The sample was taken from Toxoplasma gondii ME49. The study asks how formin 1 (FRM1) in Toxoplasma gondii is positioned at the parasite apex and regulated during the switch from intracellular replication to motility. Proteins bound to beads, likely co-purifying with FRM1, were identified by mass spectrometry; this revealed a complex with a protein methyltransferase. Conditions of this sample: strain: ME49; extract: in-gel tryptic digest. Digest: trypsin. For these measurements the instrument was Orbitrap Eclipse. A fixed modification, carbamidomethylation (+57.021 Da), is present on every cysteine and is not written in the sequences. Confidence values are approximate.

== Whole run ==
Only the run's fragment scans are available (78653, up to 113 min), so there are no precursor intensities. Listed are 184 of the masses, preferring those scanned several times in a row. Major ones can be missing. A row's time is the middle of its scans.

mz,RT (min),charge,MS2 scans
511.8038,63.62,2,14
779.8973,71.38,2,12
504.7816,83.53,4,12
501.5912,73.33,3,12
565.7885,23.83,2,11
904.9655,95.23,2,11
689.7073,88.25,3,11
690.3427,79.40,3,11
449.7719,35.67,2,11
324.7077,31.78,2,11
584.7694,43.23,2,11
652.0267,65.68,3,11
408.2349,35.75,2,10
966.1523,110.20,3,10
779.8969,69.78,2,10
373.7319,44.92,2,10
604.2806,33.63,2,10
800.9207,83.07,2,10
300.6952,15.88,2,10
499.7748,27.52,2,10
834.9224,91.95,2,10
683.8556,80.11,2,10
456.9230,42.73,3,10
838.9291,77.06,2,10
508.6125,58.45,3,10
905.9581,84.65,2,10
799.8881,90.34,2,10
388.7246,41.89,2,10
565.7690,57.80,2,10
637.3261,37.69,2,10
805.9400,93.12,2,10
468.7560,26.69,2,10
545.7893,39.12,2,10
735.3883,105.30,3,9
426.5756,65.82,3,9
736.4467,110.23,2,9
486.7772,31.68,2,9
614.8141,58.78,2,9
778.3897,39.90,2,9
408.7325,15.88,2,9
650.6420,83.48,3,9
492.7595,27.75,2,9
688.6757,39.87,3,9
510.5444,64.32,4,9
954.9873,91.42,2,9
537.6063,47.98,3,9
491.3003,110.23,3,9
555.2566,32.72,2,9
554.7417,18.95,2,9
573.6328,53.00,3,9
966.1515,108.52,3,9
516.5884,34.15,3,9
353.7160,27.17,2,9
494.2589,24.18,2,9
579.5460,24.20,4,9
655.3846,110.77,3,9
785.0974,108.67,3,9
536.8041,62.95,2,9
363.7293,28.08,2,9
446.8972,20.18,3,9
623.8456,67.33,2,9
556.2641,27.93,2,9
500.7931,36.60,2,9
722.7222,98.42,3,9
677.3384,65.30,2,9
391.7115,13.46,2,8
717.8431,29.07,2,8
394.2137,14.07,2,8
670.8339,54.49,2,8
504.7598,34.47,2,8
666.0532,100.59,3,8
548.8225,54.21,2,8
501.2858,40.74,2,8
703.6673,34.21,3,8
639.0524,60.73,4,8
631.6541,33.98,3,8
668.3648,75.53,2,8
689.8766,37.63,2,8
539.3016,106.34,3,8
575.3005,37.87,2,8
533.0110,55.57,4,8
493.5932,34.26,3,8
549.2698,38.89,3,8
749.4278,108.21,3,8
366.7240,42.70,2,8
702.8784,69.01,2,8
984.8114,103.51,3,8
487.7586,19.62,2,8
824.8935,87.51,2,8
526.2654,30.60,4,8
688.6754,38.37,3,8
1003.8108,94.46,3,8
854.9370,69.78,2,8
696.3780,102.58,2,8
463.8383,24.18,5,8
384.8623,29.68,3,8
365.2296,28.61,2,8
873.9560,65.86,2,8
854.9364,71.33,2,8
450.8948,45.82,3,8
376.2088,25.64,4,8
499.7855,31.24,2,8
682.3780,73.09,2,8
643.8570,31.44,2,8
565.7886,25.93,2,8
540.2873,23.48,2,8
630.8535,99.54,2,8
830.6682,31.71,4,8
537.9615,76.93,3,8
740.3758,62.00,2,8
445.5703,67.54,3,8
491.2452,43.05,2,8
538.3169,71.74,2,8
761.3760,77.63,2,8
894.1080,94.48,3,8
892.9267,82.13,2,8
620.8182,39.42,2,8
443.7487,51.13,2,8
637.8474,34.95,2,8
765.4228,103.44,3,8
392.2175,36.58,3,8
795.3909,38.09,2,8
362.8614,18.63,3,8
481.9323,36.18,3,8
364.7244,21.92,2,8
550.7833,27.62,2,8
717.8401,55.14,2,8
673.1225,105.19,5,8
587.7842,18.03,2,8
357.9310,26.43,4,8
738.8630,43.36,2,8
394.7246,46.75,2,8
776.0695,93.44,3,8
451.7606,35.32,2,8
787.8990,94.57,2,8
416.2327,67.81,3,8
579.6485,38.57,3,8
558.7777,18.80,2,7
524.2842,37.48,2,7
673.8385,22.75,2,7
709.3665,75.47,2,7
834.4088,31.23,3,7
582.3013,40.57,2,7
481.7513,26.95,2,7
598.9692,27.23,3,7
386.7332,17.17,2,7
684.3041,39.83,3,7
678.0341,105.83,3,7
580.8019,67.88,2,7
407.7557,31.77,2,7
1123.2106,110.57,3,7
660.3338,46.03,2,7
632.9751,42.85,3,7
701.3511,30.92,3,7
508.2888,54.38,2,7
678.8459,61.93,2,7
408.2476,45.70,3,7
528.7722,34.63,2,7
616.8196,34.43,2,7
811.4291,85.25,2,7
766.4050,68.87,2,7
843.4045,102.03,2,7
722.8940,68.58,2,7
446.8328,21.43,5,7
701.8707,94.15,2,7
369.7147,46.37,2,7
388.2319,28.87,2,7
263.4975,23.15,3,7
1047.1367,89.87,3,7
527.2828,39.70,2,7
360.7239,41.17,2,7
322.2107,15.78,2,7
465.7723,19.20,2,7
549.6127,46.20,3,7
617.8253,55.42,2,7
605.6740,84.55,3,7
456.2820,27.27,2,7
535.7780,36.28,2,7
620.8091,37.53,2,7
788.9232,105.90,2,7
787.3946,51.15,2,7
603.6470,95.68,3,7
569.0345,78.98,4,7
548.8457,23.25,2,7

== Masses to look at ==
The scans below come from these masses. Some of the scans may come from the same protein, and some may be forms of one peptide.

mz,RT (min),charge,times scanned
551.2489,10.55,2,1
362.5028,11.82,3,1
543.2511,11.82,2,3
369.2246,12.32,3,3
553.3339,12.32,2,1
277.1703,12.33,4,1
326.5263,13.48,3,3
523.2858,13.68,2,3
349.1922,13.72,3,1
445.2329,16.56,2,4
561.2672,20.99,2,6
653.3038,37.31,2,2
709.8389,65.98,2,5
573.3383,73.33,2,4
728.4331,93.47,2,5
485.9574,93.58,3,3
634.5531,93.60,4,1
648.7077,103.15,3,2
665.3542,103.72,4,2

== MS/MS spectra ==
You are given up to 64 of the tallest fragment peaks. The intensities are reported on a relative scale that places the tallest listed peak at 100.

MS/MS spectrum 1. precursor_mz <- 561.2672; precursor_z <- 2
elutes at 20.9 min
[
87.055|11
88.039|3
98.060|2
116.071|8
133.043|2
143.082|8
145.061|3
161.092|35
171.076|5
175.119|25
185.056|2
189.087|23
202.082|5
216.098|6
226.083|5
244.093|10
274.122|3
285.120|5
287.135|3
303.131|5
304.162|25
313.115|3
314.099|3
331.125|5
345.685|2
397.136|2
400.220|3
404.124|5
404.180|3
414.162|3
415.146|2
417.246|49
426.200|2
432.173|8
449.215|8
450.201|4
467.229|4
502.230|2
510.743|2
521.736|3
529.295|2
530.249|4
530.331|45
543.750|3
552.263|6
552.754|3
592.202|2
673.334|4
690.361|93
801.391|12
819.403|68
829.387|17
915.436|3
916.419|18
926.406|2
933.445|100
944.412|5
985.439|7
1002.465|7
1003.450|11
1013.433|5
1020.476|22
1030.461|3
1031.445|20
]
Assigned peaks:
* 175.12 = y1
* 304.16 = y2
* 417.25 = y3
* 530.33 = y4
* 690.36 = y5
* 345.69 = y5++
* 819.40 = y6
* 933.45 = y7
* 467.23 = y7++
* 1020.48 = y8
* 510.74 = y8++
* 189.09 = b2
* 303.13 = b3
* 432.17 = b4
* 592.20 = b5
* 287.14 = y2-NH3
* 400.22 = y3-NH3
* 673.33 = y5-NH3
* 801.39 = y6-H2O
* 915.44 = y7-H2O
* 916.42 = y7-NH3
* 1002.47 = y8-H2O
* 1003.45 = y8-NH3
* 502.23 = y8-NH3++
* 171.08 = b2-H2O
* 285.12 = b3-H2O
* 414.16 = b4-H2O
* 415.15 = b4-NH3
* 161.09 = a2
* 404.18 = a4
* 552.26 = precursor-H2O++
* 552.75 = precursor-NH3++
* 202.08 = int SN
* 216.10 = int NE-CO
* 226.08 = int NE-H2O
* 244.09 = int NE
* 274.12 = int CI
* 313.12 = int SNE-H2O
* 331.13 = int SNE
* 404.12 = int NEC
* 87.06 = imm N
* 133.04 = imm C(cam)
Top hit: TSNECIIER
Posterior probability: 99%
Could also be: none close

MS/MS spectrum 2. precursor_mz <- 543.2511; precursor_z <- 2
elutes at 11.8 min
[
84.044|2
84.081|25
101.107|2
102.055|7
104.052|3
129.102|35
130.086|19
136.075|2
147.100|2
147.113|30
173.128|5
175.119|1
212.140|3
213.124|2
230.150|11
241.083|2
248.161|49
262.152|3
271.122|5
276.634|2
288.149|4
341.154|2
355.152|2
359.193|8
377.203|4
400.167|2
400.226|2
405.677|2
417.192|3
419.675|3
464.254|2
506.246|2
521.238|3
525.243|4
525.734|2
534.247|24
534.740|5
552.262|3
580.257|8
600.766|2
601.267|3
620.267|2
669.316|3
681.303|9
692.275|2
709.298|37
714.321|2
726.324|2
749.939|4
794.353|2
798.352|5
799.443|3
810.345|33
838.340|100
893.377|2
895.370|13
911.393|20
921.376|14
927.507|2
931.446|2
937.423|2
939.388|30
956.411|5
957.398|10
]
Assigned peaks:
* 147.11 = y1
* 248.16 = y2
* 377.20 = y3
* 506.25 = y4
* 669.32 = y5
* 798.35 = y6
* 288.15 = b2
* 417.19 = b3
* 580.26 = b4
* 709.30 = b5
* 355.15 = b5++
* 838.34 = b6
* 419.68 = b6++
* 939.39 = b7
* 129.10 = y1-H2O
* 130.09 = y1-NH3
* 230.15 = y2-H2O
* 359.19 = y3-H2O
* 937.42 = y7-NH3
* 271.12 = b2-NH3
* 400.17 = b3-NH3
* 692.28 = b5-NH3
* 921.38 = b7-H2O
* 552.26 = a4
* 681.30 = a5
* 810.35 = a6
* 911.39 = a7
* 534.25 = precursor-H2O++
* 534.74 = precursor-NH3++
* 84.04 = imm E-H2O
* 84.08 = imm K-NH3
* 101.11 = imm K
* 102.06 = imm E
* 104.05 = imm M
* 136.08 = imm Y
Top hit: MREYEETK
Posterior probability: 99%
Could also be: none close

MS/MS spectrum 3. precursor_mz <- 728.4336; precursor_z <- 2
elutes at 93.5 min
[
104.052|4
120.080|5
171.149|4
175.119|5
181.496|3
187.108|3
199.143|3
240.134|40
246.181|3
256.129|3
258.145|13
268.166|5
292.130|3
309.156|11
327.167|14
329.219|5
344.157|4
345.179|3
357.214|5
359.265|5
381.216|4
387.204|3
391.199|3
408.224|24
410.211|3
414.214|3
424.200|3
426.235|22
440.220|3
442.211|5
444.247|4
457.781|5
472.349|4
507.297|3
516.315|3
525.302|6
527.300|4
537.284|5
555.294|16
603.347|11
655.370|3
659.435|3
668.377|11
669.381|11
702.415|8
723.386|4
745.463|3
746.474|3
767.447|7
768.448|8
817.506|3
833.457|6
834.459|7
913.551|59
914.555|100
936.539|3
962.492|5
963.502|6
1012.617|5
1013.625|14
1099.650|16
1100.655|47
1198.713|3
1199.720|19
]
Assigned peaks:
* 246.18 = y2
* 359.27 = y3
* 472.35 = y4
* 745.46 = y6
* 913.55 = y8
* 1012.62 = y9
* 1099.65 = y10
* 1198.71 = y11
* 258.15 = b3
* 357.21 = b4
* 444.25 = b5
* 240.13 = b3-H2O
* 426.24 = b5-H2O
* 525.30 = b6-H2O
* 329.22 = a4
* 256.13 = int PAS
* 268.17 = int VPA
* 387.20 = int SWL
* 442.21 = int PASW
* 555.29 = int PASWL
* 668.38 = int PASWLI
Top hit: GTVVSVPASWLIVK
Posterior probability: 99%
Could also be: none close

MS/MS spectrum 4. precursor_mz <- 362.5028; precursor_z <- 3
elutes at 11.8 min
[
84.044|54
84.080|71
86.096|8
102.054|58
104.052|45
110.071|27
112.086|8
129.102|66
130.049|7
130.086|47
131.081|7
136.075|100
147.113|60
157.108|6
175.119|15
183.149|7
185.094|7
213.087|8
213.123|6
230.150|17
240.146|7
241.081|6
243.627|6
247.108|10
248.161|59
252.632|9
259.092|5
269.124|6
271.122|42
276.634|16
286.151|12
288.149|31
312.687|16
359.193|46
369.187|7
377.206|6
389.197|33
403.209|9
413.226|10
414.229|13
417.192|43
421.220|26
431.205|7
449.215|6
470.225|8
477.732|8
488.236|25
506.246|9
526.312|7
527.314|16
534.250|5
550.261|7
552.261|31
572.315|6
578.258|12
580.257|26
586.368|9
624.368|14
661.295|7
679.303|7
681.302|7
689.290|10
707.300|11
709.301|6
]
Same neutral mass as scan 2, at another charge and at about the same time. The peaks in common include scan 2's b2, b3, b4, b5, y1, y2, y3 and y4.
Assigned peaks:
* 147.11 = y1
* 248.16 = y2
* 377.21 = y3
* 506.25 = y4
* 477.73 = y7++
* 288.15 = b2
* 417.19 = b3
* 580.26 = b4
* 709.30 = b5
* 129.10 = y1-H2O
* 130.09 = y1-NH3
* 230.15 = y2-H2O
* 359.19 = y3-H2O
* 488.24 = y4-H2O
* 271.12 = b2-NH3
* 389.20 = a3
* 552.26 = a4
* 681.30 = a5
* 241.08 = int EE-H2O
* 259.09 = int EE
* 286.15 = int RE
* 431.21 = int REY-H2O
* 449.22 = int REY
* 578.26 = int REYE
* 84.04 = imm E-H2O
* 84.08 = imm K-NH3
* 102.05 = imm E
* 104.05 = imm M
* 112.09 = imm R-NH3
* 136.08 = imm Y
Top hit: MREYEETK
Posterior probability: 99%
Could also be: none close

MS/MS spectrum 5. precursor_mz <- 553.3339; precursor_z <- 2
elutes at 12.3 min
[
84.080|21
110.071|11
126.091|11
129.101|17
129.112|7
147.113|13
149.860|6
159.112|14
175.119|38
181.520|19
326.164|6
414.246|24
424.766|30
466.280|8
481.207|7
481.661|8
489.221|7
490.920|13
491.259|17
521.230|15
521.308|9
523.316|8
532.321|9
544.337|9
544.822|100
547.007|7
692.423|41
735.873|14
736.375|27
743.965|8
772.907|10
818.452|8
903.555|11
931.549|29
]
Assigned peaks:
* 175.12 = y1
* 692.42 = y6
* 424.77 = y7++
* 414.25 = b3
* 818.45 = b7
* 931.55 = b8
* 466.28 = b8++
* 903.56 = a8
* 544.34 = precursor-H2O++
* 544.82 = precursor-NH3++
* 84.08 = imm K-NH3
* 110.07 = imm H
Top hit: KERPHGILR
Posterior probability: 95%
Could also be: none close

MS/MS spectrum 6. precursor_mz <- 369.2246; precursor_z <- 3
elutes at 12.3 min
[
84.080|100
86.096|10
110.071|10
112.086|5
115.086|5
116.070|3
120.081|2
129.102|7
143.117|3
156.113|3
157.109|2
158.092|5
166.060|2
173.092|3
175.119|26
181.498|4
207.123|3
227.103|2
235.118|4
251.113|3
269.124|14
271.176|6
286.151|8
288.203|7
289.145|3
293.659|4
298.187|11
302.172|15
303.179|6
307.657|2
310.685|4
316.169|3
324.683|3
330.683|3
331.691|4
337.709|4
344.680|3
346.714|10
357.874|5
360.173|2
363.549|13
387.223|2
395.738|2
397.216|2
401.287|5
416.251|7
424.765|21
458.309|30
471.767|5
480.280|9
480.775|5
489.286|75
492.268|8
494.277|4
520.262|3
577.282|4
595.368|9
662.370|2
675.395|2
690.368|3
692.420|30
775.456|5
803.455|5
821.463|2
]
Same neutral mass as scan 5, in a different charge state and at about the same time. The peaks in common include scan 5's y1, y6 and y7++.
Assigned peaks:
* 175.12 = y1
* 288.20 = y2
* 401.29 = y3
* 458.31 = y4
* 595.37 = y5
* 298.19 = y5++
* 692.42 = y6
* 346.71 = y6++
* 424.77 = y7++
* 489.29 = y8++
* 324.68 = b5++
* 157.11 = y1-H2O
* 158.09 = y1-NH3
* 271.18 = y2-NH3
* 675.40 = y6-NH3
* 416.25 = y7-NH3++
* 480.28 = y8-H2O++
* 480.78 = y8-NH3++
* 397.22 = b3-NH3
* 494.28 = b4-NH3
* 316.17 = b5-NH3++
* 344.68 = b6-NH3++
* 363.55 = precursor-NH3+++
* 207.12 = int PH-CO
* 235.12 = int PH
* 286.15 = int ER
* 520.26 = int ERPH
* 84.08 = imm K-NH3
* 86.10 = imm L/I
* 110.07 = imm H
* 112.09 = imm R-NH3
Top hit: KERPHGILR
Posterior probability: 99%
Could also be: none close

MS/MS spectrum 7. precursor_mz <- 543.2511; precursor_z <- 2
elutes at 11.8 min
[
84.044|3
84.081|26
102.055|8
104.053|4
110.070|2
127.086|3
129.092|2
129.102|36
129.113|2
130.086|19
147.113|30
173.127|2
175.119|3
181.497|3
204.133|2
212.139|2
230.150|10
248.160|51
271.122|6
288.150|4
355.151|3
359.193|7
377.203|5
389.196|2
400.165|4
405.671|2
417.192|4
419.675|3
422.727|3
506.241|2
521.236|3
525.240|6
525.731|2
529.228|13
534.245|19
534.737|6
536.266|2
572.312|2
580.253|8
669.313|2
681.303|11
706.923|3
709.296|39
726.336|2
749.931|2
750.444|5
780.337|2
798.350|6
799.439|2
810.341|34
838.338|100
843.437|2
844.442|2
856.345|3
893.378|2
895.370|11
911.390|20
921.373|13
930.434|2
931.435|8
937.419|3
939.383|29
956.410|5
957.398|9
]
Same precursor as scan 2 and at about the same time. The peaks in common include scan 2's b6++, b7, y1, y2, y3, y4, y5 and y6.
Assigned peaks:
* 147.11 = y1
* 248.16 = y2
* 377.20 = y3
* 506.24 = y4
* 669.31 = y5
* 798.35 = y6
* 288.15 = b2
* 417.19 = b3
* 580.25 = b4
* 709.30 = b5
* 355.15 = b5++
* 838.34 = b6
* 419.68 = b6++
* 939.38 = b7
* 129.10 = y1-H2O
* 130.09 = y1-NH3
* 230.15 = y2-H2O
* 359.19 = y3-H2O
* 780.34 = y6-H2O
* 937.42 = y7-NH3
* 271.12 = b2-NH3
* 400.17 = b3-NH3
* 921.37 = b7-H2O
* 389.20 = a3
* 681.30 = a5
* 810.34 = a6
* 911.39 = a7
* 534.25 = precursor-H2O++
* 534.74 = precursor-NH3++
* 84.04 = imm E-H2O
* 84.08 = imm K-NH3
* 102.06 = imm E
* 104.05 = imm M
* 129.11 = imm R
Top hit: MREYEETK
Posterior probability: 99%
Could also be: none close

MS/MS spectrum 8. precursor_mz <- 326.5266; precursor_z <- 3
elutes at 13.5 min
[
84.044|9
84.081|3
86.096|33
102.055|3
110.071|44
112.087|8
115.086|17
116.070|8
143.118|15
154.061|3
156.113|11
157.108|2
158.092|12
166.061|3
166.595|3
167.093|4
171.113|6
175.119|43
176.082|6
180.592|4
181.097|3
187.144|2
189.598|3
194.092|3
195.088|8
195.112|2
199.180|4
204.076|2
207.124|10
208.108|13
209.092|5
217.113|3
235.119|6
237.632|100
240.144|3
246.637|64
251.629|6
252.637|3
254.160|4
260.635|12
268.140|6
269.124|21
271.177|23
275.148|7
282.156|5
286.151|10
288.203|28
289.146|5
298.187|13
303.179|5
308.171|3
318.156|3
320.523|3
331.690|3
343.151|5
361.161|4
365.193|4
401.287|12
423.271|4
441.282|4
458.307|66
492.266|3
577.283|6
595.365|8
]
Against scan 6, this peptide measures about 128.09 Da lighter. Shared peaks include scan 6's y1, y2, y3, y4, y5 and y5++. Moved by the same mass, divided by the ion's charge: that scan's b5++ to 260.64 (b4++ here).
Assigned peaks:
* 175.12 = y1
* 288.20 = y2
* 401.29 = y3
* 458.31 = y4
* 595.37 = y5
* 298.19 = y5++
* 286.15 = b2
* 260.64 = b4++
* 577.28 = b5
* 289.15 = b5++
* 157.11 = y1-H2O
* 158.09 = y1-NH3
* 271.18 = y2-NH3
* 441.28 = y4-NH3
* 268.14 = b2-H2O
* 269.12 = b2-NH3
* 365.19 = b3-H2O
* 251.63 = b4-H2O++
* 102.06 = a1
* 320.52 = precursor-H2O+++
* 143.12 = int GI-CO
* 167.09 = int HG-CO
* 171.11 = int GI
* 195.09 = int HG
* 207.12 = int PH-CO
* 235.12 = int PH
* 254.16 = int RP
* 308.17 = int HGI
* 84.04 = imm E-H2O
* 86.10 = imm L/I
* 110.07 = imm H
* 112.09 = imm R-NH3
Top hit: ERPHGILR
Posterior probability: 99%
Could also be: none close

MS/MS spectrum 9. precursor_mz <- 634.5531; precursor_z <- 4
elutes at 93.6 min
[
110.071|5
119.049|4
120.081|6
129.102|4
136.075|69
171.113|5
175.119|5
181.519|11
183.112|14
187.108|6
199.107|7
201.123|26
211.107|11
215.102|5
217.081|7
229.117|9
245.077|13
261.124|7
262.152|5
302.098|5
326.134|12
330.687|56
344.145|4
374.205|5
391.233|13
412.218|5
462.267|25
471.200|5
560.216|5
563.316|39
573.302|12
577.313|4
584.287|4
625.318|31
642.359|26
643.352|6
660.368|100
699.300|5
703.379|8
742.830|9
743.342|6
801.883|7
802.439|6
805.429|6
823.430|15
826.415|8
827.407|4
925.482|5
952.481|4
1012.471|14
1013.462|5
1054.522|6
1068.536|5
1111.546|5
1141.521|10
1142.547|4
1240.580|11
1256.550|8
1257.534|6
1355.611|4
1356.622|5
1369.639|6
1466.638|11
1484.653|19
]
Assigned peaks:
* 175.12 = y1
* 262.15 = y2
* 462.27 = y4
* 563.32 = y5
* 660.37 = y6
* 330.69 = y6++
* 823.43 = y7
* 412.22 = y7++
* 952.48 = y8
* 229.12 = b2
* 344.15 = b3
* 1369.64 = b12
* 1484.65 = b13
* 742.83 = b13++
* 642.36 = y6-H2O
* 211.11 = b2-H2O
* 326.13 = b3-H2O
* 1466.64 = b13-H2O
* 201.12 = a2
* 171.11 = int PT-CO
* 187.11 = int VD-CO
* 199.11 = int PT
* 215.10 = int VD
* 217.08 = int DE-CO
* 245.08 = int DE
* 261.12 = int YP
* 302.10 = int DEG
* 471.20 = int HFAD
* 110.07 = imm H
* 120.08 = imm F
* 136.08 = imm Y
Top hit: EVDEGEELLHFADVEYPTSISR
Posterior probability: 99%
Could also be: none close

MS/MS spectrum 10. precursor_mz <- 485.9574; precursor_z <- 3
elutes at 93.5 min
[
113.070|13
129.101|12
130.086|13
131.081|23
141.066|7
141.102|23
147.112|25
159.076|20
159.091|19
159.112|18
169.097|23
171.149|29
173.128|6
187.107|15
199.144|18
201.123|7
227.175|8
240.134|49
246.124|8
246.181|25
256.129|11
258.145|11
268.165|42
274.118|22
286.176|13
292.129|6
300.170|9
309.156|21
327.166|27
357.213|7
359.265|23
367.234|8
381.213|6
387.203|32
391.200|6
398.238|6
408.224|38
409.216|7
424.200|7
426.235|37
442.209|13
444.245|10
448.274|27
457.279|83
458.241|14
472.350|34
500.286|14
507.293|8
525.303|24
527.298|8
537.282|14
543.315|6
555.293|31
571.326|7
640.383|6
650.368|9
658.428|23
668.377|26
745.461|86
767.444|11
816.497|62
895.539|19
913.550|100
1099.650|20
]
Same neutral mass as scan 3, in a different charge state and at about the same time. Recurring here: scan 3's b4, b5, y2, y3, y4, y6, y8 and y10.
Assigned peaks:
* 147.11 = y1
* 246.18 = y2
* 359.27 = y3
* 472.35 = y4
* 658.43 = y5
* 745.46 = y6
* 816.50 = y7
* 913.55 = y8
* 457.28 = y8++
* 1099.65 = y10
* 159.08 = b2
* 258.15 = b3
* 357.21 = b4
* 444.25 = b5
* 543.32 = b6
* 129.10 = y1-H2O
* 130.09 = y1-NH3
* 895.54 = y8-H2O
* 448.27 = y8-H2O++
* 141.07 = b2-H2O
* 240.13 = b3-H2O
* 426.24 = b5-H2O
* 525.30 = b6-H2O
* 131.08 = a2
* 141.10 = int PA-CO
* 159.11 = int VS-CO
* 169.10 = int PA
* 171.15 = int VV-CO
* 173.13 = int TV-CO
* 187.11 = int VS
* 199.14 = int VV
* 201.12 = int TV
* 227.18 = int LI
* 246.12 = int SW-CO
* 256.13 = int PAS
* 268.17 = int VPA
* 274.12 = int SW
* 286.18 = int VVS
* 300.17 = int WL
* 387.20 = int SWL
* 442.21 = int PASW
* 458.24 = int ASWL
* 500.29 = int SWLI
* 555.29 = int PASWL
* 668.38 = int PASWLI
* 159.09 = imm W
Top hit: GTVVSVPASWLIVK
Posterior probability: 99%
Could also be: none close

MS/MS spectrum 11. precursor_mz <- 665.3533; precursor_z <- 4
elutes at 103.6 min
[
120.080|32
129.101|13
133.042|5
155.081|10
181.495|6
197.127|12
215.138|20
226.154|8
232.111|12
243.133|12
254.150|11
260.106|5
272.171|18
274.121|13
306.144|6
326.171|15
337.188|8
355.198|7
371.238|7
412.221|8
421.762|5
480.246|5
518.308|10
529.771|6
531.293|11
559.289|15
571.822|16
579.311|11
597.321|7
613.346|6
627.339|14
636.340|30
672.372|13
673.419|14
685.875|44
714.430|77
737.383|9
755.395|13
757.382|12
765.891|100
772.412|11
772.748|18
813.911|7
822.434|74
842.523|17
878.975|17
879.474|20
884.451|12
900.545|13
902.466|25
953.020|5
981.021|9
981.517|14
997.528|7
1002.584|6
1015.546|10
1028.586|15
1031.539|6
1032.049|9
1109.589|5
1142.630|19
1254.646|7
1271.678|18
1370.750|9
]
Assigned peaks:
* 272.17 = y2
* 371.24 = y3
* 518.31 = y4
* 714.43 = y6
* 842.52 = y7
* 421.76 = y7++
* 1028.59 = y9
* 1142.63 = y10
* 571.82 = y10++
* 1271.68 = y11
* 636.34 = y11++
* 1370.75 = y12
* 685.88 = y12++
* 765.89 = y13++
* 822.43 = y14++
* 878.98 = y15++
* 981.02 = y17++
* 1031.54 = y18++
* 1109.59 = y20++
* 772.41 = y21+++
* 243.13 = b2
* 597.32 = b6
* 755.40 = b8
* 902.47 = b9
* 1015.55 = b10
* 1254.65 = y11-NH3
* 627.34 = y11-H2O++
* 757.38 = y13-NH3++
* 813.91 = y14-NH3++
* 326.17 = b3-H2O
* 480.25 = b5-H2O
* 579.31 = b6-H2O
* 737.38 = b8-H2O
* 884.45 = b9-H2O
* 997.53 = b10-H2O
* 215.14 = a2
* 155.08 = int PG
* 197.13 = int PV
* 226.15 = int KP
* 232.11 = int CV-CO
* 254.15 = int PGV
* 260.11 = int CV
* 274.12 = int LC
* 306.14 = int TGF
* 337.19 = int EKP-H2O
* 355.20 = int EKP
* 412.22 = int GEKP
* 559.29 = int PGVTGF
* 120.08 = imm F
* 133.04 = imm C(cam)
* 772.75 = y21+++ M+1
* 879.47 = y15++ M+1
* 981.52 = y17++ M+1
* 1032.05 = y18++ M+1
Top hit: ELTPGVTGFILCVENGEKPVFVPR
Posterior probability: 99%
Could also be: none close

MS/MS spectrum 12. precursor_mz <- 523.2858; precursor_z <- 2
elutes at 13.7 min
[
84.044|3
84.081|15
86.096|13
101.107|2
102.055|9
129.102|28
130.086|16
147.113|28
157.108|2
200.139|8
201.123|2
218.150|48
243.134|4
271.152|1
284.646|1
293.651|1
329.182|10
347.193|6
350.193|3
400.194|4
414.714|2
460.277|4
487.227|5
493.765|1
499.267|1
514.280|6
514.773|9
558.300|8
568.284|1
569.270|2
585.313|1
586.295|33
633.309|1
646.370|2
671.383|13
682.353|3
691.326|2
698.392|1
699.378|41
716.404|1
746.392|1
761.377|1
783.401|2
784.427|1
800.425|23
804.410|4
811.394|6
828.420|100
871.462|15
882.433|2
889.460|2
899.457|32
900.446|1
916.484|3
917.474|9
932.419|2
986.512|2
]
Assigned peaks:
* 147.11 = y1
* 218.15 = y2
* 347.19 = y3
* 460.28 = y4
* 889.46 = y8
* 271.15 = b2
* 400.19 = b3
* 487.23 = b4
* 586.30 = b5
* 293.65 = b5++
* 699.38 = b6
* 350.19 = b6++
* 828.42 = b7
* 414.71 = b7++
* 899.46 = b8
* 129.10 = y1-H2O
* 130.09 = y1-NH3
* 200.14 = y2-H2O
* 201.12 = y2-NH3
* 329.18 = y3-H2O
* 568.28 = b5-H2O
* 569.27 = b5-NH3
* 284.65 = b5-H2O++
* 682.35 = b6-NH3
* 811.39 = b7-NH3
* 882.43 = b8-NH3
* 558.30 = a5
* 671.38 = a6
* 800.43 = a7
* 871.46 = a8
* 514.28 = precursor-H2O++
* 514.77 = precursor-NH3++
* 243.13 = int LE
* 84.04 = imm E-H2O
* 84.08 = imm K-NH3
* 86.10 = imm L/I
* 101.11 = imm K
* 102.06 = imm E
Top hit: RNESVLEAK
Posterior probability: 99%
Could also be: none close

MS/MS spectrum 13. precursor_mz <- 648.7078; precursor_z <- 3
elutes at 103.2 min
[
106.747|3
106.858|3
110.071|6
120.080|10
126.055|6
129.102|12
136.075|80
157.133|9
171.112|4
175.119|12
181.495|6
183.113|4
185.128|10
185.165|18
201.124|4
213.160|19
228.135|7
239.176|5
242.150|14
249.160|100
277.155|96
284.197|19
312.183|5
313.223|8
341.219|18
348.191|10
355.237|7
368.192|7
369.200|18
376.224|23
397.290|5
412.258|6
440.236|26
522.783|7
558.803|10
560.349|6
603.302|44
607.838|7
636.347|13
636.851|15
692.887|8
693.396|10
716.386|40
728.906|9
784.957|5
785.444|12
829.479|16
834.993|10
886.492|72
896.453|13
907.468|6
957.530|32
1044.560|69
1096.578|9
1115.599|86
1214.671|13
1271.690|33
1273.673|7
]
Assigned peaks:
* 175.12 = y1
* 312.18 = y2
* 369.20 = y3
* 440.24 = y4
* 603.30 = y5
* 716.39 = y6
* 829.48 = y7
* 886.49 = y8
* 957.53 = y9
* 1044.56 = y10
* 522.78 = y10++
* 1115.60 = y11
* 1214.67 = y12
* 607.84 = y12++
* 1271.69 = y13
* 636.35 = y13++
* 692.89 = y14++
* 784.96 = y16++
* 277.16 = b2
* 376.22 = b3
* 560.35 = b5
* 249.16 = a2
* 157.13 = int LA-CO
* 171.11 = int LG
* 185.13 = int LA
* 185.17 = int LV-CO
* 213.16 = int LV
* 228.14 = int GVA
* 242.15 = int ALG
* 284.20 = int VLA
* 341.22 = int ALGV
* 348.19 = int LYA
* 355.24 = int LALG
* 110.07 = imm H
* 136.08 = imm Y
* 636.85 = y13++ M+1
Top hit: YLVLALGVASAGLLYAGHR
Posterior probability: 99%
Could also be: none close

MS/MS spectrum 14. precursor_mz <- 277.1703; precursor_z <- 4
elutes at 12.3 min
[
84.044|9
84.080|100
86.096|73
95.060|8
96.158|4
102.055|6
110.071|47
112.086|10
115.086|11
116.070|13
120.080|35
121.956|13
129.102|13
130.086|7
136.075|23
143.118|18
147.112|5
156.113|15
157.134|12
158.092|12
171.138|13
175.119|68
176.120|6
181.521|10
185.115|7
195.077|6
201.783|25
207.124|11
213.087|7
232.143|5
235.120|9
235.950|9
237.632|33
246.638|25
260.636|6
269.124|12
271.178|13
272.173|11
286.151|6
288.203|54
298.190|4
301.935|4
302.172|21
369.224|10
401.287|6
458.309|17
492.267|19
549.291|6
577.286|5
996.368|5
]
Same neutral mass as scan 6, in a different charge state and at about the same time. Shared peaks include that scan's y1, y2, y3, y4 and y5++.
Assigned peaks:
* 175.12 = y1
* 288.20 = y2
* 401.29 = y3
* 458.31 = y4
* 298.19 = y5++
* 158.09 = y1-NH3
* 271.18 = y2-NH3
* 369.22 = precursor+++
* 84.04 = imm E-H2O
* 84.08 = imm K-NH3
* 86.10 = imm L/I
* 102.06 = imm E
* 110.07 = imm H
* 112.09 = imm R-NH3
* 176.12 = y1 M+1
Top hit: KERPHGILR
Posterior probability: 99%
Could also be: none close

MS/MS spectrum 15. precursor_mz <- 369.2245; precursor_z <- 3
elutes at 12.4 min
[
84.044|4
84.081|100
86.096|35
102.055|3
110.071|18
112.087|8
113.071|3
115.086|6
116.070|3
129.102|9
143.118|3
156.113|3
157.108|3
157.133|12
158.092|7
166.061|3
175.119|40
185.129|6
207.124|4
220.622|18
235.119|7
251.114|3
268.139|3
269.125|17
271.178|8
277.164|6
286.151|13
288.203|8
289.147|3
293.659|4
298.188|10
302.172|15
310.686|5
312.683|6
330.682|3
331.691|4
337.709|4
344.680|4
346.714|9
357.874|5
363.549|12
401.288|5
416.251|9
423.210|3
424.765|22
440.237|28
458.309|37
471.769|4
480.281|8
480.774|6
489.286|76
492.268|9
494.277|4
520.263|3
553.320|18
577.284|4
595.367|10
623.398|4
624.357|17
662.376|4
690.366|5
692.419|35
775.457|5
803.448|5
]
The same precursor as scan 6 and at about the same time. Recurring here: that scan's y3, y4, y5, y5++, y6, y6++, y7++ and y8++.
Assigned peaks:
* 175.12 = y1
* 288.20 = y2
* 401.29 = y3
* 458.31 = y4
* 595.37 = y5
* 298.19 = y5++
* 692.42 = y6
* 346.71 = y6++
* 424.77 = y7++
* 489.29 = y8++
* 157.11 = y1-H2O
* 158.09 = y1-NH3
* 271.18 = y2-NH3
* 416.25 = y7-NH3++
* 480.28 = y8-H2O++
* 480.77 = y8-NH3++
* 494.28 = b4-NH3
* 344.68 = b6-NH3++
* 363.55 = precursor-NH3+++
* 207.12 = int PH-CO
* 235.12 = int PH
* 268.14 = int ER-H2O
* 286.15 = int ER
* 520.26 = int ERPH
* 84.04 = imm E-H2O
* 84.08 = imm K-NH3
* 86.10 = imm L/I
* 102.06 = imm E
* 110.07 = imm H
* 112.09 = imm R-NH3
Top hit: KERPHGILR
Posterior probability: 99%
Could also be: none close

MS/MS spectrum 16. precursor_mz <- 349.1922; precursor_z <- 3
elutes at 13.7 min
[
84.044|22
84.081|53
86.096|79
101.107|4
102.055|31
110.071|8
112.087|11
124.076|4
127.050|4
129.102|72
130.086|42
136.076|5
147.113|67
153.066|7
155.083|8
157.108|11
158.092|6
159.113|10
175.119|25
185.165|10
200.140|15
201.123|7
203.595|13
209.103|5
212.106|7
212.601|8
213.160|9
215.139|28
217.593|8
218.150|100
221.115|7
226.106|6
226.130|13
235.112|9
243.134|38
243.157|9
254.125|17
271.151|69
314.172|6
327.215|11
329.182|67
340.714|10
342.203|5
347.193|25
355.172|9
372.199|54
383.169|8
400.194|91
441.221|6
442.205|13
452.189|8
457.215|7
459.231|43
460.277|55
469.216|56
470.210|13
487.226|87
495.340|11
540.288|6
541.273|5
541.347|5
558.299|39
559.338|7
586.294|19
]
The same neutral mass as scan 12, in a different charge state and at about the same time. Recurring here: scan 12's b2, b3, b4, b5, y1, y2, y3 and y4.
Assigned peaks:
* 147.11 = y1
* 218.15 = y2
* 347.19 = y3
* 460.28 = y4
* 271.15 = b2
* 400.19 = b3
* 487.23 = b4
* 586.29 = b5
* 129.10 = y1-H2O
* 130.09 = y1-NH3
* 200.14 = y2-H2O
* 201.12 = y2-NH3
* 329.18 = y3-H2O
* 254.13 = b2-NH3
* 383.17 = b3-NH3
* 469.22 = b4-H2O
* 235.11 = b4-H2O++
* 243.16 = a2
* 372.20 = a3
* 459.23 = a4
* 558.30 = a5
* 185.17 = int VL-CO
* 213.16 = int VL
* 215.14 = int LE-CO
* 243.13 = int LE
* 314.17 = int LEA
* 342.20 = int VLE
* 84.04 = imm E-H2O
* 84.08 = imm K-NH3
* 86.10 = imm L/I
* 101.11 = imm K
* 102.06 = imm E
* 112.09 = imm R-NH3
Top hit: RNESVLEAK
Posterior probability: 99%
Could also be: none close

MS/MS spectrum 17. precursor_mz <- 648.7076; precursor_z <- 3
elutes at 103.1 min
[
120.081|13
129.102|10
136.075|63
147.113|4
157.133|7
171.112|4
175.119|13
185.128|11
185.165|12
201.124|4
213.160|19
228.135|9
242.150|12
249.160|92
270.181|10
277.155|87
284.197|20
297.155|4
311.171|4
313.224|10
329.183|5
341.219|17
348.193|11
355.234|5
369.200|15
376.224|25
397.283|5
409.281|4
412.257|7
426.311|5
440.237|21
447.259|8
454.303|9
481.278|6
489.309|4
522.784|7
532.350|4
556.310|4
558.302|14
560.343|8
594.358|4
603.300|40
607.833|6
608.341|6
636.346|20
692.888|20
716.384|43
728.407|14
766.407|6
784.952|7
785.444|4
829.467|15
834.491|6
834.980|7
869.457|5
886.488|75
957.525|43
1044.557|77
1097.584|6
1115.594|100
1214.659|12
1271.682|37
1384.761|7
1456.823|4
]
The same precursor as scan 13 and at about the same time. The peaks in common include that scan's y10++, y11, y12, y12++, y13, y13++, y14++ and y16++.
Assigned peaks:
* 175.12 = y1
* 369.20 = y3
* 440.24 = y4
* 603.30 = y5
* 716.38 = y6
* 829.47 = y7
* 886.49 = y8
* 957.53 = y9
* 1044.56 = y10
* 522.78 = y10++
* 1115.59 = y11
* 558.30 = y11++
* 1214.66 = y12
* 607.83 = y12++
* 1271.68 = y13
* 636.35 = y13++
* 1384.76 = y14
* 692.89 = y14++
* 728.41 = y15++
* 784.95 = y16++
* 834.49 = y17++
* 277.16 = b2
* 376.22 = b3
* 489.31 = b4
* 560.34 = b5
* 869.46 = y8-NH3
* 1097.58 = y11-H2O
* 249.16 = a2
* 532.35 = a5
* 157.13 = int LA-CO
* 171.11 = int LG
* 185.13 = int LA
* 185.17 = int LV-CO
* 213.16 = int LV
* 228.14 = int GVA
* 242.15 = int ALG
* 270.18 = int LGV
* 284.20 = int VLA
* 329.18 = int VASA
* 341.22 = int ALGV
* 348.19 = int LYA
* 355.23 = int LALG
* 397.28 = int LVLA
* 447.26 = int GLLY
* 136.08 = imm Y
Top hit: YLVLALGVASAGLLYAGHR
Posterior probability: 99%
Could also be: none close

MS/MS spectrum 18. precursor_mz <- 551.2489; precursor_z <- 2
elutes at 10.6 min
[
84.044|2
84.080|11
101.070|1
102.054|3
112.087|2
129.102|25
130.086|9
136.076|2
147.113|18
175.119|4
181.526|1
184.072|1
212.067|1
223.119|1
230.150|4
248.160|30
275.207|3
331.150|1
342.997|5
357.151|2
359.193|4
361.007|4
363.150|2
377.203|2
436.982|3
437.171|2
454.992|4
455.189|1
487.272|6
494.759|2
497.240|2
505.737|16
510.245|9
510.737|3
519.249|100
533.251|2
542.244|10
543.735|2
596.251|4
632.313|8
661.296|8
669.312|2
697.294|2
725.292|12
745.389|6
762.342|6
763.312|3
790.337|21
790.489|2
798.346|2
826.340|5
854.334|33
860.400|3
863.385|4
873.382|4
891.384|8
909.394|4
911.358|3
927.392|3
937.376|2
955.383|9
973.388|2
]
Compared with scan 2, the neutral mass is about 16.00 Da heavier. Recurring here: that scan's y1, y2, y3, y5 and y6. Moved by the same mass, divided by the ion's charge: that scan's b4 to 596.25, b5 to 725.29, b5++ to 363.15, b6 to 854.33, b7 to 955.38.
Assigned peaks:
* 147.11 = y1
* 248.16 = y2
* 377.20 = y3
* 669.31 = y5
* 798.35 = y6
* 596.25 = b4
* 725.29 = b5
* 363.15 = b5++
* 854.33 = b6
* 955.38 = b7
* 129.10 = y1-H2O
* 130.09 = y1-NH3
* 230.15 = y2-H2O
* 359.19 = y3-H2O
* 661.30 = b5-CH4SO
* 790.34 = b6-CH4SO
* 891.38 = b7-CH4SO
* 937.38 = b7-H2O
* 697.29 = a5
* 826.34 = a6
* 927.39 = a7
* 519.25 = precursor-CH4SO++
* 542.24 = precursor-H2O++
* 84.04 = imm E-H2O
* 84.08 = imm K-NH3
* 102.05 = imm E
* 112.09 = imm R-NH3
* 136.08 = imm Y
Top hit: M[Oxidation]REYEETK
Posterior probability: 99%
Could also be: none close

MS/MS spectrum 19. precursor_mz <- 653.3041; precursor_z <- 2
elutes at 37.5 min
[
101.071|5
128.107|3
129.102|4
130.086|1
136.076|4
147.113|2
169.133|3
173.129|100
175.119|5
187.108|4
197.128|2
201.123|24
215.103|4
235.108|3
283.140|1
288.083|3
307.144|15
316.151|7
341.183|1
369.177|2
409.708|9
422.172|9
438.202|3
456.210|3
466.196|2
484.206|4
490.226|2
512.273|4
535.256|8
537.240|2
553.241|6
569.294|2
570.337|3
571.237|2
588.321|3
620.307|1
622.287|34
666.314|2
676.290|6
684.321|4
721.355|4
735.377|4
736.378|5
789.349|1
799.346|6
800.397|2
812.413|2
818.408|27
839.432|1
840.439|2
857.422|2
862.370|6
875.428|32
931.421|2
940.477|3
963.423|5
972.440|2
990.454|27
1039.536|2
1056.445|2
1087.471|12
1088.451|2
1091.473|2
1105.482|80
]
Assigned peaks:
* 147.11 = y1
* 307.14 = y2
* 422.17 = y3
* 535.26 = y4
* 622.29 = y5
* 721.36 = y6
* 818.41 = y7
* 409.71 = y7++
* 875.43 = y8
* 990.45 = y9
* 1105.48 = y10
* 553.24 = y10++
* 201.12 = b2
* 316.15 = b3
* 684.32 = b7
* 129.10 = y1-H2O
* 130.09 = y1-NH3
* 800.40 = y7-H2O
* 857.42 = y8-H2O
* 972.44 = y9-H2O
* 1087.47 = y10-H2O
* 1088.45 = y10-NH3
* 666.31 = b7-H2O
* 173.13 = a2
* 169.13 = int PV-CO
* 187.11 = int VS
* 197.13 = int PV
* 215.10 = int VD
* 288.08 = int DDG
* 341.18 = int GPVS
* 369.18 = int DGPV
* 512.27 = int PVSLD
Top hit: TVDDGPVSLDCK
Posterior probability: 99%
Could also be: none close

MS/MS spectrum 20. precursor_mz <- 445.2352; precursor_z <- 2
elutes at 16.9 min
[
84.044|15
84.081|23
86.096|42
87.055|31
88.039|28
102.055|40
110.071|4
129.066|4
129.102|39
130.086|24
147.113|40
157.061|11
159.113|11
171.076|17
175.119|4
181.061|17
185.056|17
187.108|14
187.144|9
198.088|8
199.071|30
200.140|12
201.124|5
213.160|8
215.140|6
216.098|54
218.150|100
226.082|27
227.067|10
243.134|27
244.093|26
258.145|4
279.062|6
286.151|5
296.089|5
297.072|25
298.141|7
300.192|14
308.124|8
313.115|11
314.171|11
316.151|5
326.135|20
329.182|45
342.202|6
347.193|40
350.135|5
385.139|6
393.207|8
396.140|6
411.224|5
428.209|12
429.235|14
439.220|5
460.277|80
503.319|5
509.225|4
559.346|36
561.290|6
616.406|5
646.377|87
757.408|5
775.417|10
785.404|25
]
Against scan 16, the neutral mass is about 156.10 Da lighter. Shared peaks include scan 16's y1, y2, y3 and y4. Moved by the same mass: that scan's b3 to 244.09 (b2 here).
Assigned peaks:
* 147.11 = y1
* 218.15 = y2
* 347.19 = y3
* 460.28 = y4
* 559.35 = y5
* 646.38 = y6
* 775.42 = y7
* 244.09 = b2
* 129.10 = y1-H2O
* 130.09 = y1-NH3
* 200.14 = y2-H2O
* 201.12 = y2-NH3
* 329.18 = y3-H2O
* 757.41 = y7-H2O
* 226.08 = b2-H2O
* 227.07 = b2-NH3
* 313.12 = b3-H2O
* 87.06 = a1
* 216.10 = a2
* 159.11 = int SV-CO
* 187.11 = int SV
* 213.16 = int VL
* 215.14 = int LE-CO
* 243.13 = int LE
* 298.14 = int ESV-H2O
* 300.19 = int SVL
* 314.17 = int LEA
* 316.15 = int ESV
* 342.20 = int VLE
* 429.24 = int ESVL
* 84.04 = imm E-H2O
* 84.08 = imm K-NH3
* 86.10 = imm L/I
* 102.06 = imm E
Top hit: NESVLEAK
Posterior probability: 99%
Could also be: none close

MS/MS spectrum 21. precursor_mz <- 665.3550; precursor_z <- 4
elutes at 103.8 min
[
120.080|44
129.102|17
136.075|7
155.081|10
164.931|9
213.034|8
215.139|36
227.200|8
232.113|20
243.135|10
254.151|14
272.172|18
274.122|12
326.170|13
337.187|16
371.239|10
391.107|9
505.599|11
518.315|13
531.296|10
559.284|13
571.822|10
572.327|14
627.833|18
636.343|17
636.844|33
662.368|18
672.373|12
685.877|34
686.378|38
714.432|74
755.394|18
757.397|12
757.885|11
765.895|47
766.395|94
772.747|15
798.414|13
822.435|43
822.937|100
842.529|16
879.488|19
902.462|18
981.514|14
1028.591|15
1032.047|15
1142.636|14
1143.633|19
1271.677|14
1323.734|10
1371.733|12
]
The same precursor as scan 11 and at about the same time. Shared peaks include scan 11's y9, y10, y10++, y11, y11++, y12++, y13++ and y14++.
Assigned peaks:
* 272.17 = y2
* 371.24 = y3
* 518.32 = y4
* 714.43 = y6
* 842.53 = y7
* 1028.59 = y9
* 1142.64 = y10
* 571.82 = y10++
* 1271.68 = y11
* 636.34 = y11++
* 685.88 = y12++
* 765.90 = y13++
* 822.44 = y14++
* 243.14 = b2
* 755.39 = b8
* 902.46 = b9
* 627.83 = y11-NH3++
* 326.17 = b3-H2O
* 215.14 = a2
* 155.08 = int PG
* 254.15 = int PGV
* 274.12 = int LC
* 120.08 = imm F
* 686.38 = y12++ M+1
* 1143.63 = y10 M+1
Top hit: ELTPGVTGFILCVENGEKPVFVPR
Posterior probability: 99%
Could also be: none close

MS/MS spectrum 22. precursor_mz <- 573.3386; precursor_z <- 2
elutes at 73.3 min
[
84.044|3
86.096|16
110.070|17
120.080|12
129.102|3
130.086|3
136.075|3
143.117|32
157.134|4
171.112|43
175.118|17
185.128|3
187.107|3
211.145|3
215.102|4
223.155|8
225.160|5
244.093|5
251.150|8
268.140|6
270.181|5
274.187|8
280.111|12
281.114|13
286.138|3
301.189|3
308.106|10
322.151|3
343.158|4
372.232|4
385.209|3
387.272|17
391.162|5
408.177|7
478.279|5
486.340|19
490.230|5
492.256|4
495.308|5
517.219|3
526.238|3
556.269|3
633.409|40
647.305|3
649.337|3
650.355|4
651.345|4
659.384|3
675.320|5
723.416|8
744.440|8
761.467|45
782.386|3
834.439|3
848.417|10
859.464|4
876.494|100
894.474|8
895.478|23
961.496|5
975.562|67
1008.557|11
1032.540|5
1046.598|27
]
Assigned peaks:
* 175.12 = y1
* 274.19 = y2
* 387.27 = y3
* 486.34 = y4
* 633.41 = y5
* 761.47 = y6
* 876.49 = y7
* 975.56 = y8
* 1046.60 = y9
* 171.11 = b2
* 270.18 = b3
* 385.21 = b4
* 744.44 = y6-NH3
* 859.46 = y7-NH3
* 143.12 = a2
* 187.11 = int VD-CO
* 215.10 = int VD
* 244.09 = int DQ
* 286.14 = int AVD
* 343.16 = int VDQ
* 391.16 = int DQF
* 490.23 = int VDQF
* 84.04 = imm Q-NH3
* 86.10 = imm L/I
* 120.08 = imm F
Top hit: VAVDQFVIVR
Posterior probability: 99%
Could also be: none close

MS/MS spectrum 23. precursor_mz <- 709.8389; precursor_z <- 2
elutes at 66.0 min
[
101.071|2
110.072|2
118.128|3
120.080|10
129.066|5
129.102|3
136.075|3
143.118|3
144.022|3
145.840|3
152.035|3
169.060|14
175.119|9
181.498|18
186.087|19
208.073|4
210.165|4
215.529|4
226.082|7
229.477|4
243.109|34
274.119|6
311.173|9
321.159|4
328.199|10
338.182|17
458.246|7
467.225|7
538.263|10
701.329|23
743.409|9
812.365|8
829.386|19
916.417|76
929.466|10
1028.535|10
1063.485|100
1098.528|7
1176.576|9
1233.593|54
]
Assigned peaks:
* 175.12 = y1
* 338.18 = y2
* 467.23 = y3
* 538.26 = y4
* 701.33 = y5
* 829.39 = y6
* 916.42 = y7
* 1063.49 = y8
* 1176.58 = y9
* 1233.59 = y10
* 186.09 = b2
* 243.11 = b3
* 321.16 = y2-NH3
* 812.37 = y6-NH3
* 169.06 = b2-NH3
* 226.08 = b3-NH3
* 101.07 = imm Q
* 120.08 = imm F
* 136.08 = imm Y
Top hit: GQGLFSQYAEYR
Posterior probability: 99%
Could also be: none close

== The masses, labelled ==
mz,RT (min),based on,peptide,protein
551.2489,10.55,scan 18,M[Oxidation]REYEETK,Transmembrane protein (S8F787)
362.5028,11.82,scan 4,MREYEETK,Transmembrane protein (S8F787)
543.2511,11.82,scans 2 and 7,MREYEETK,Transmembrane protein (S8F787)
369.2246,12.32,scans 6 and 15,KERPHGILR,Transmembrane protein (S8F787)
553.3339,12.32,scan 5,KERPHGILR,Transmembrane protein (S8F787)
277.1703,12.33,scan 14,KERPHGILR,Transmembrane protein (S8F787)
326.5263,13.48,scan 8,ERPHGILR,Transmembrane protein (S8F787)
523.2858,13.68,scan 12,RNESVLEAK,Transmembrane protein (S8F787)
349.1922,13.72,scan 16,RNESVLEAK,Transmembrane protein (S8F787)
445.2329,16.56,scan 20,NESVLEAK,Transmembrane protein (S8F787)
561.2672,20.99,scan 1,TSNECIIER,Transmembrane protein (S8F787)
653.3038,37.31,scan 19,TVDDGPVSLDCK,Transmembrane protein (S8F787)
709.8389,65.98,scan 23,GQGLFSQYAEYR,Transmembrane protein (S8F787)
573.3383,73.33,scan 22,VAVDQFVIVR,Transmembrane protein (S8F787)
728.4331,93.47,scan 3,GTVVSVPASWLIVK,Transmembrane protein (S8F787)
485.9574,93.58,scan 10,GTVVSVPASWLIVK,Transmembrane protein (S8F787)
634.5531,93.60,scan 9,EVDEGEELLHFADVEYPTSISR,Transmembrane protein (S8F787)
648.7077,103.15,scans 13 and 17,YLVLALGVASAGLLYAGHR,Transmembrane protein (S8F787)
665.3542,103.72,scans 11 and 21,ELTPGVTGFILCVENGEKPVFVPR,Transmembrane protein (S8F787)

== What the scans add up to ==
- Scans 1, 2, 3, 4, 5, 6, 7, 8, 9, 10, 11, 12, 13, 14, 15, 16, 17, 18, 19, 20, 21, 22 and 23: 13 peptides of Transmembrane protein (TGME49_258870, S8F787). These scans cover residues 528-563, 569-604, 612-621, 625-633, 677-697, 706-713 and 727-754 of its 916 residues.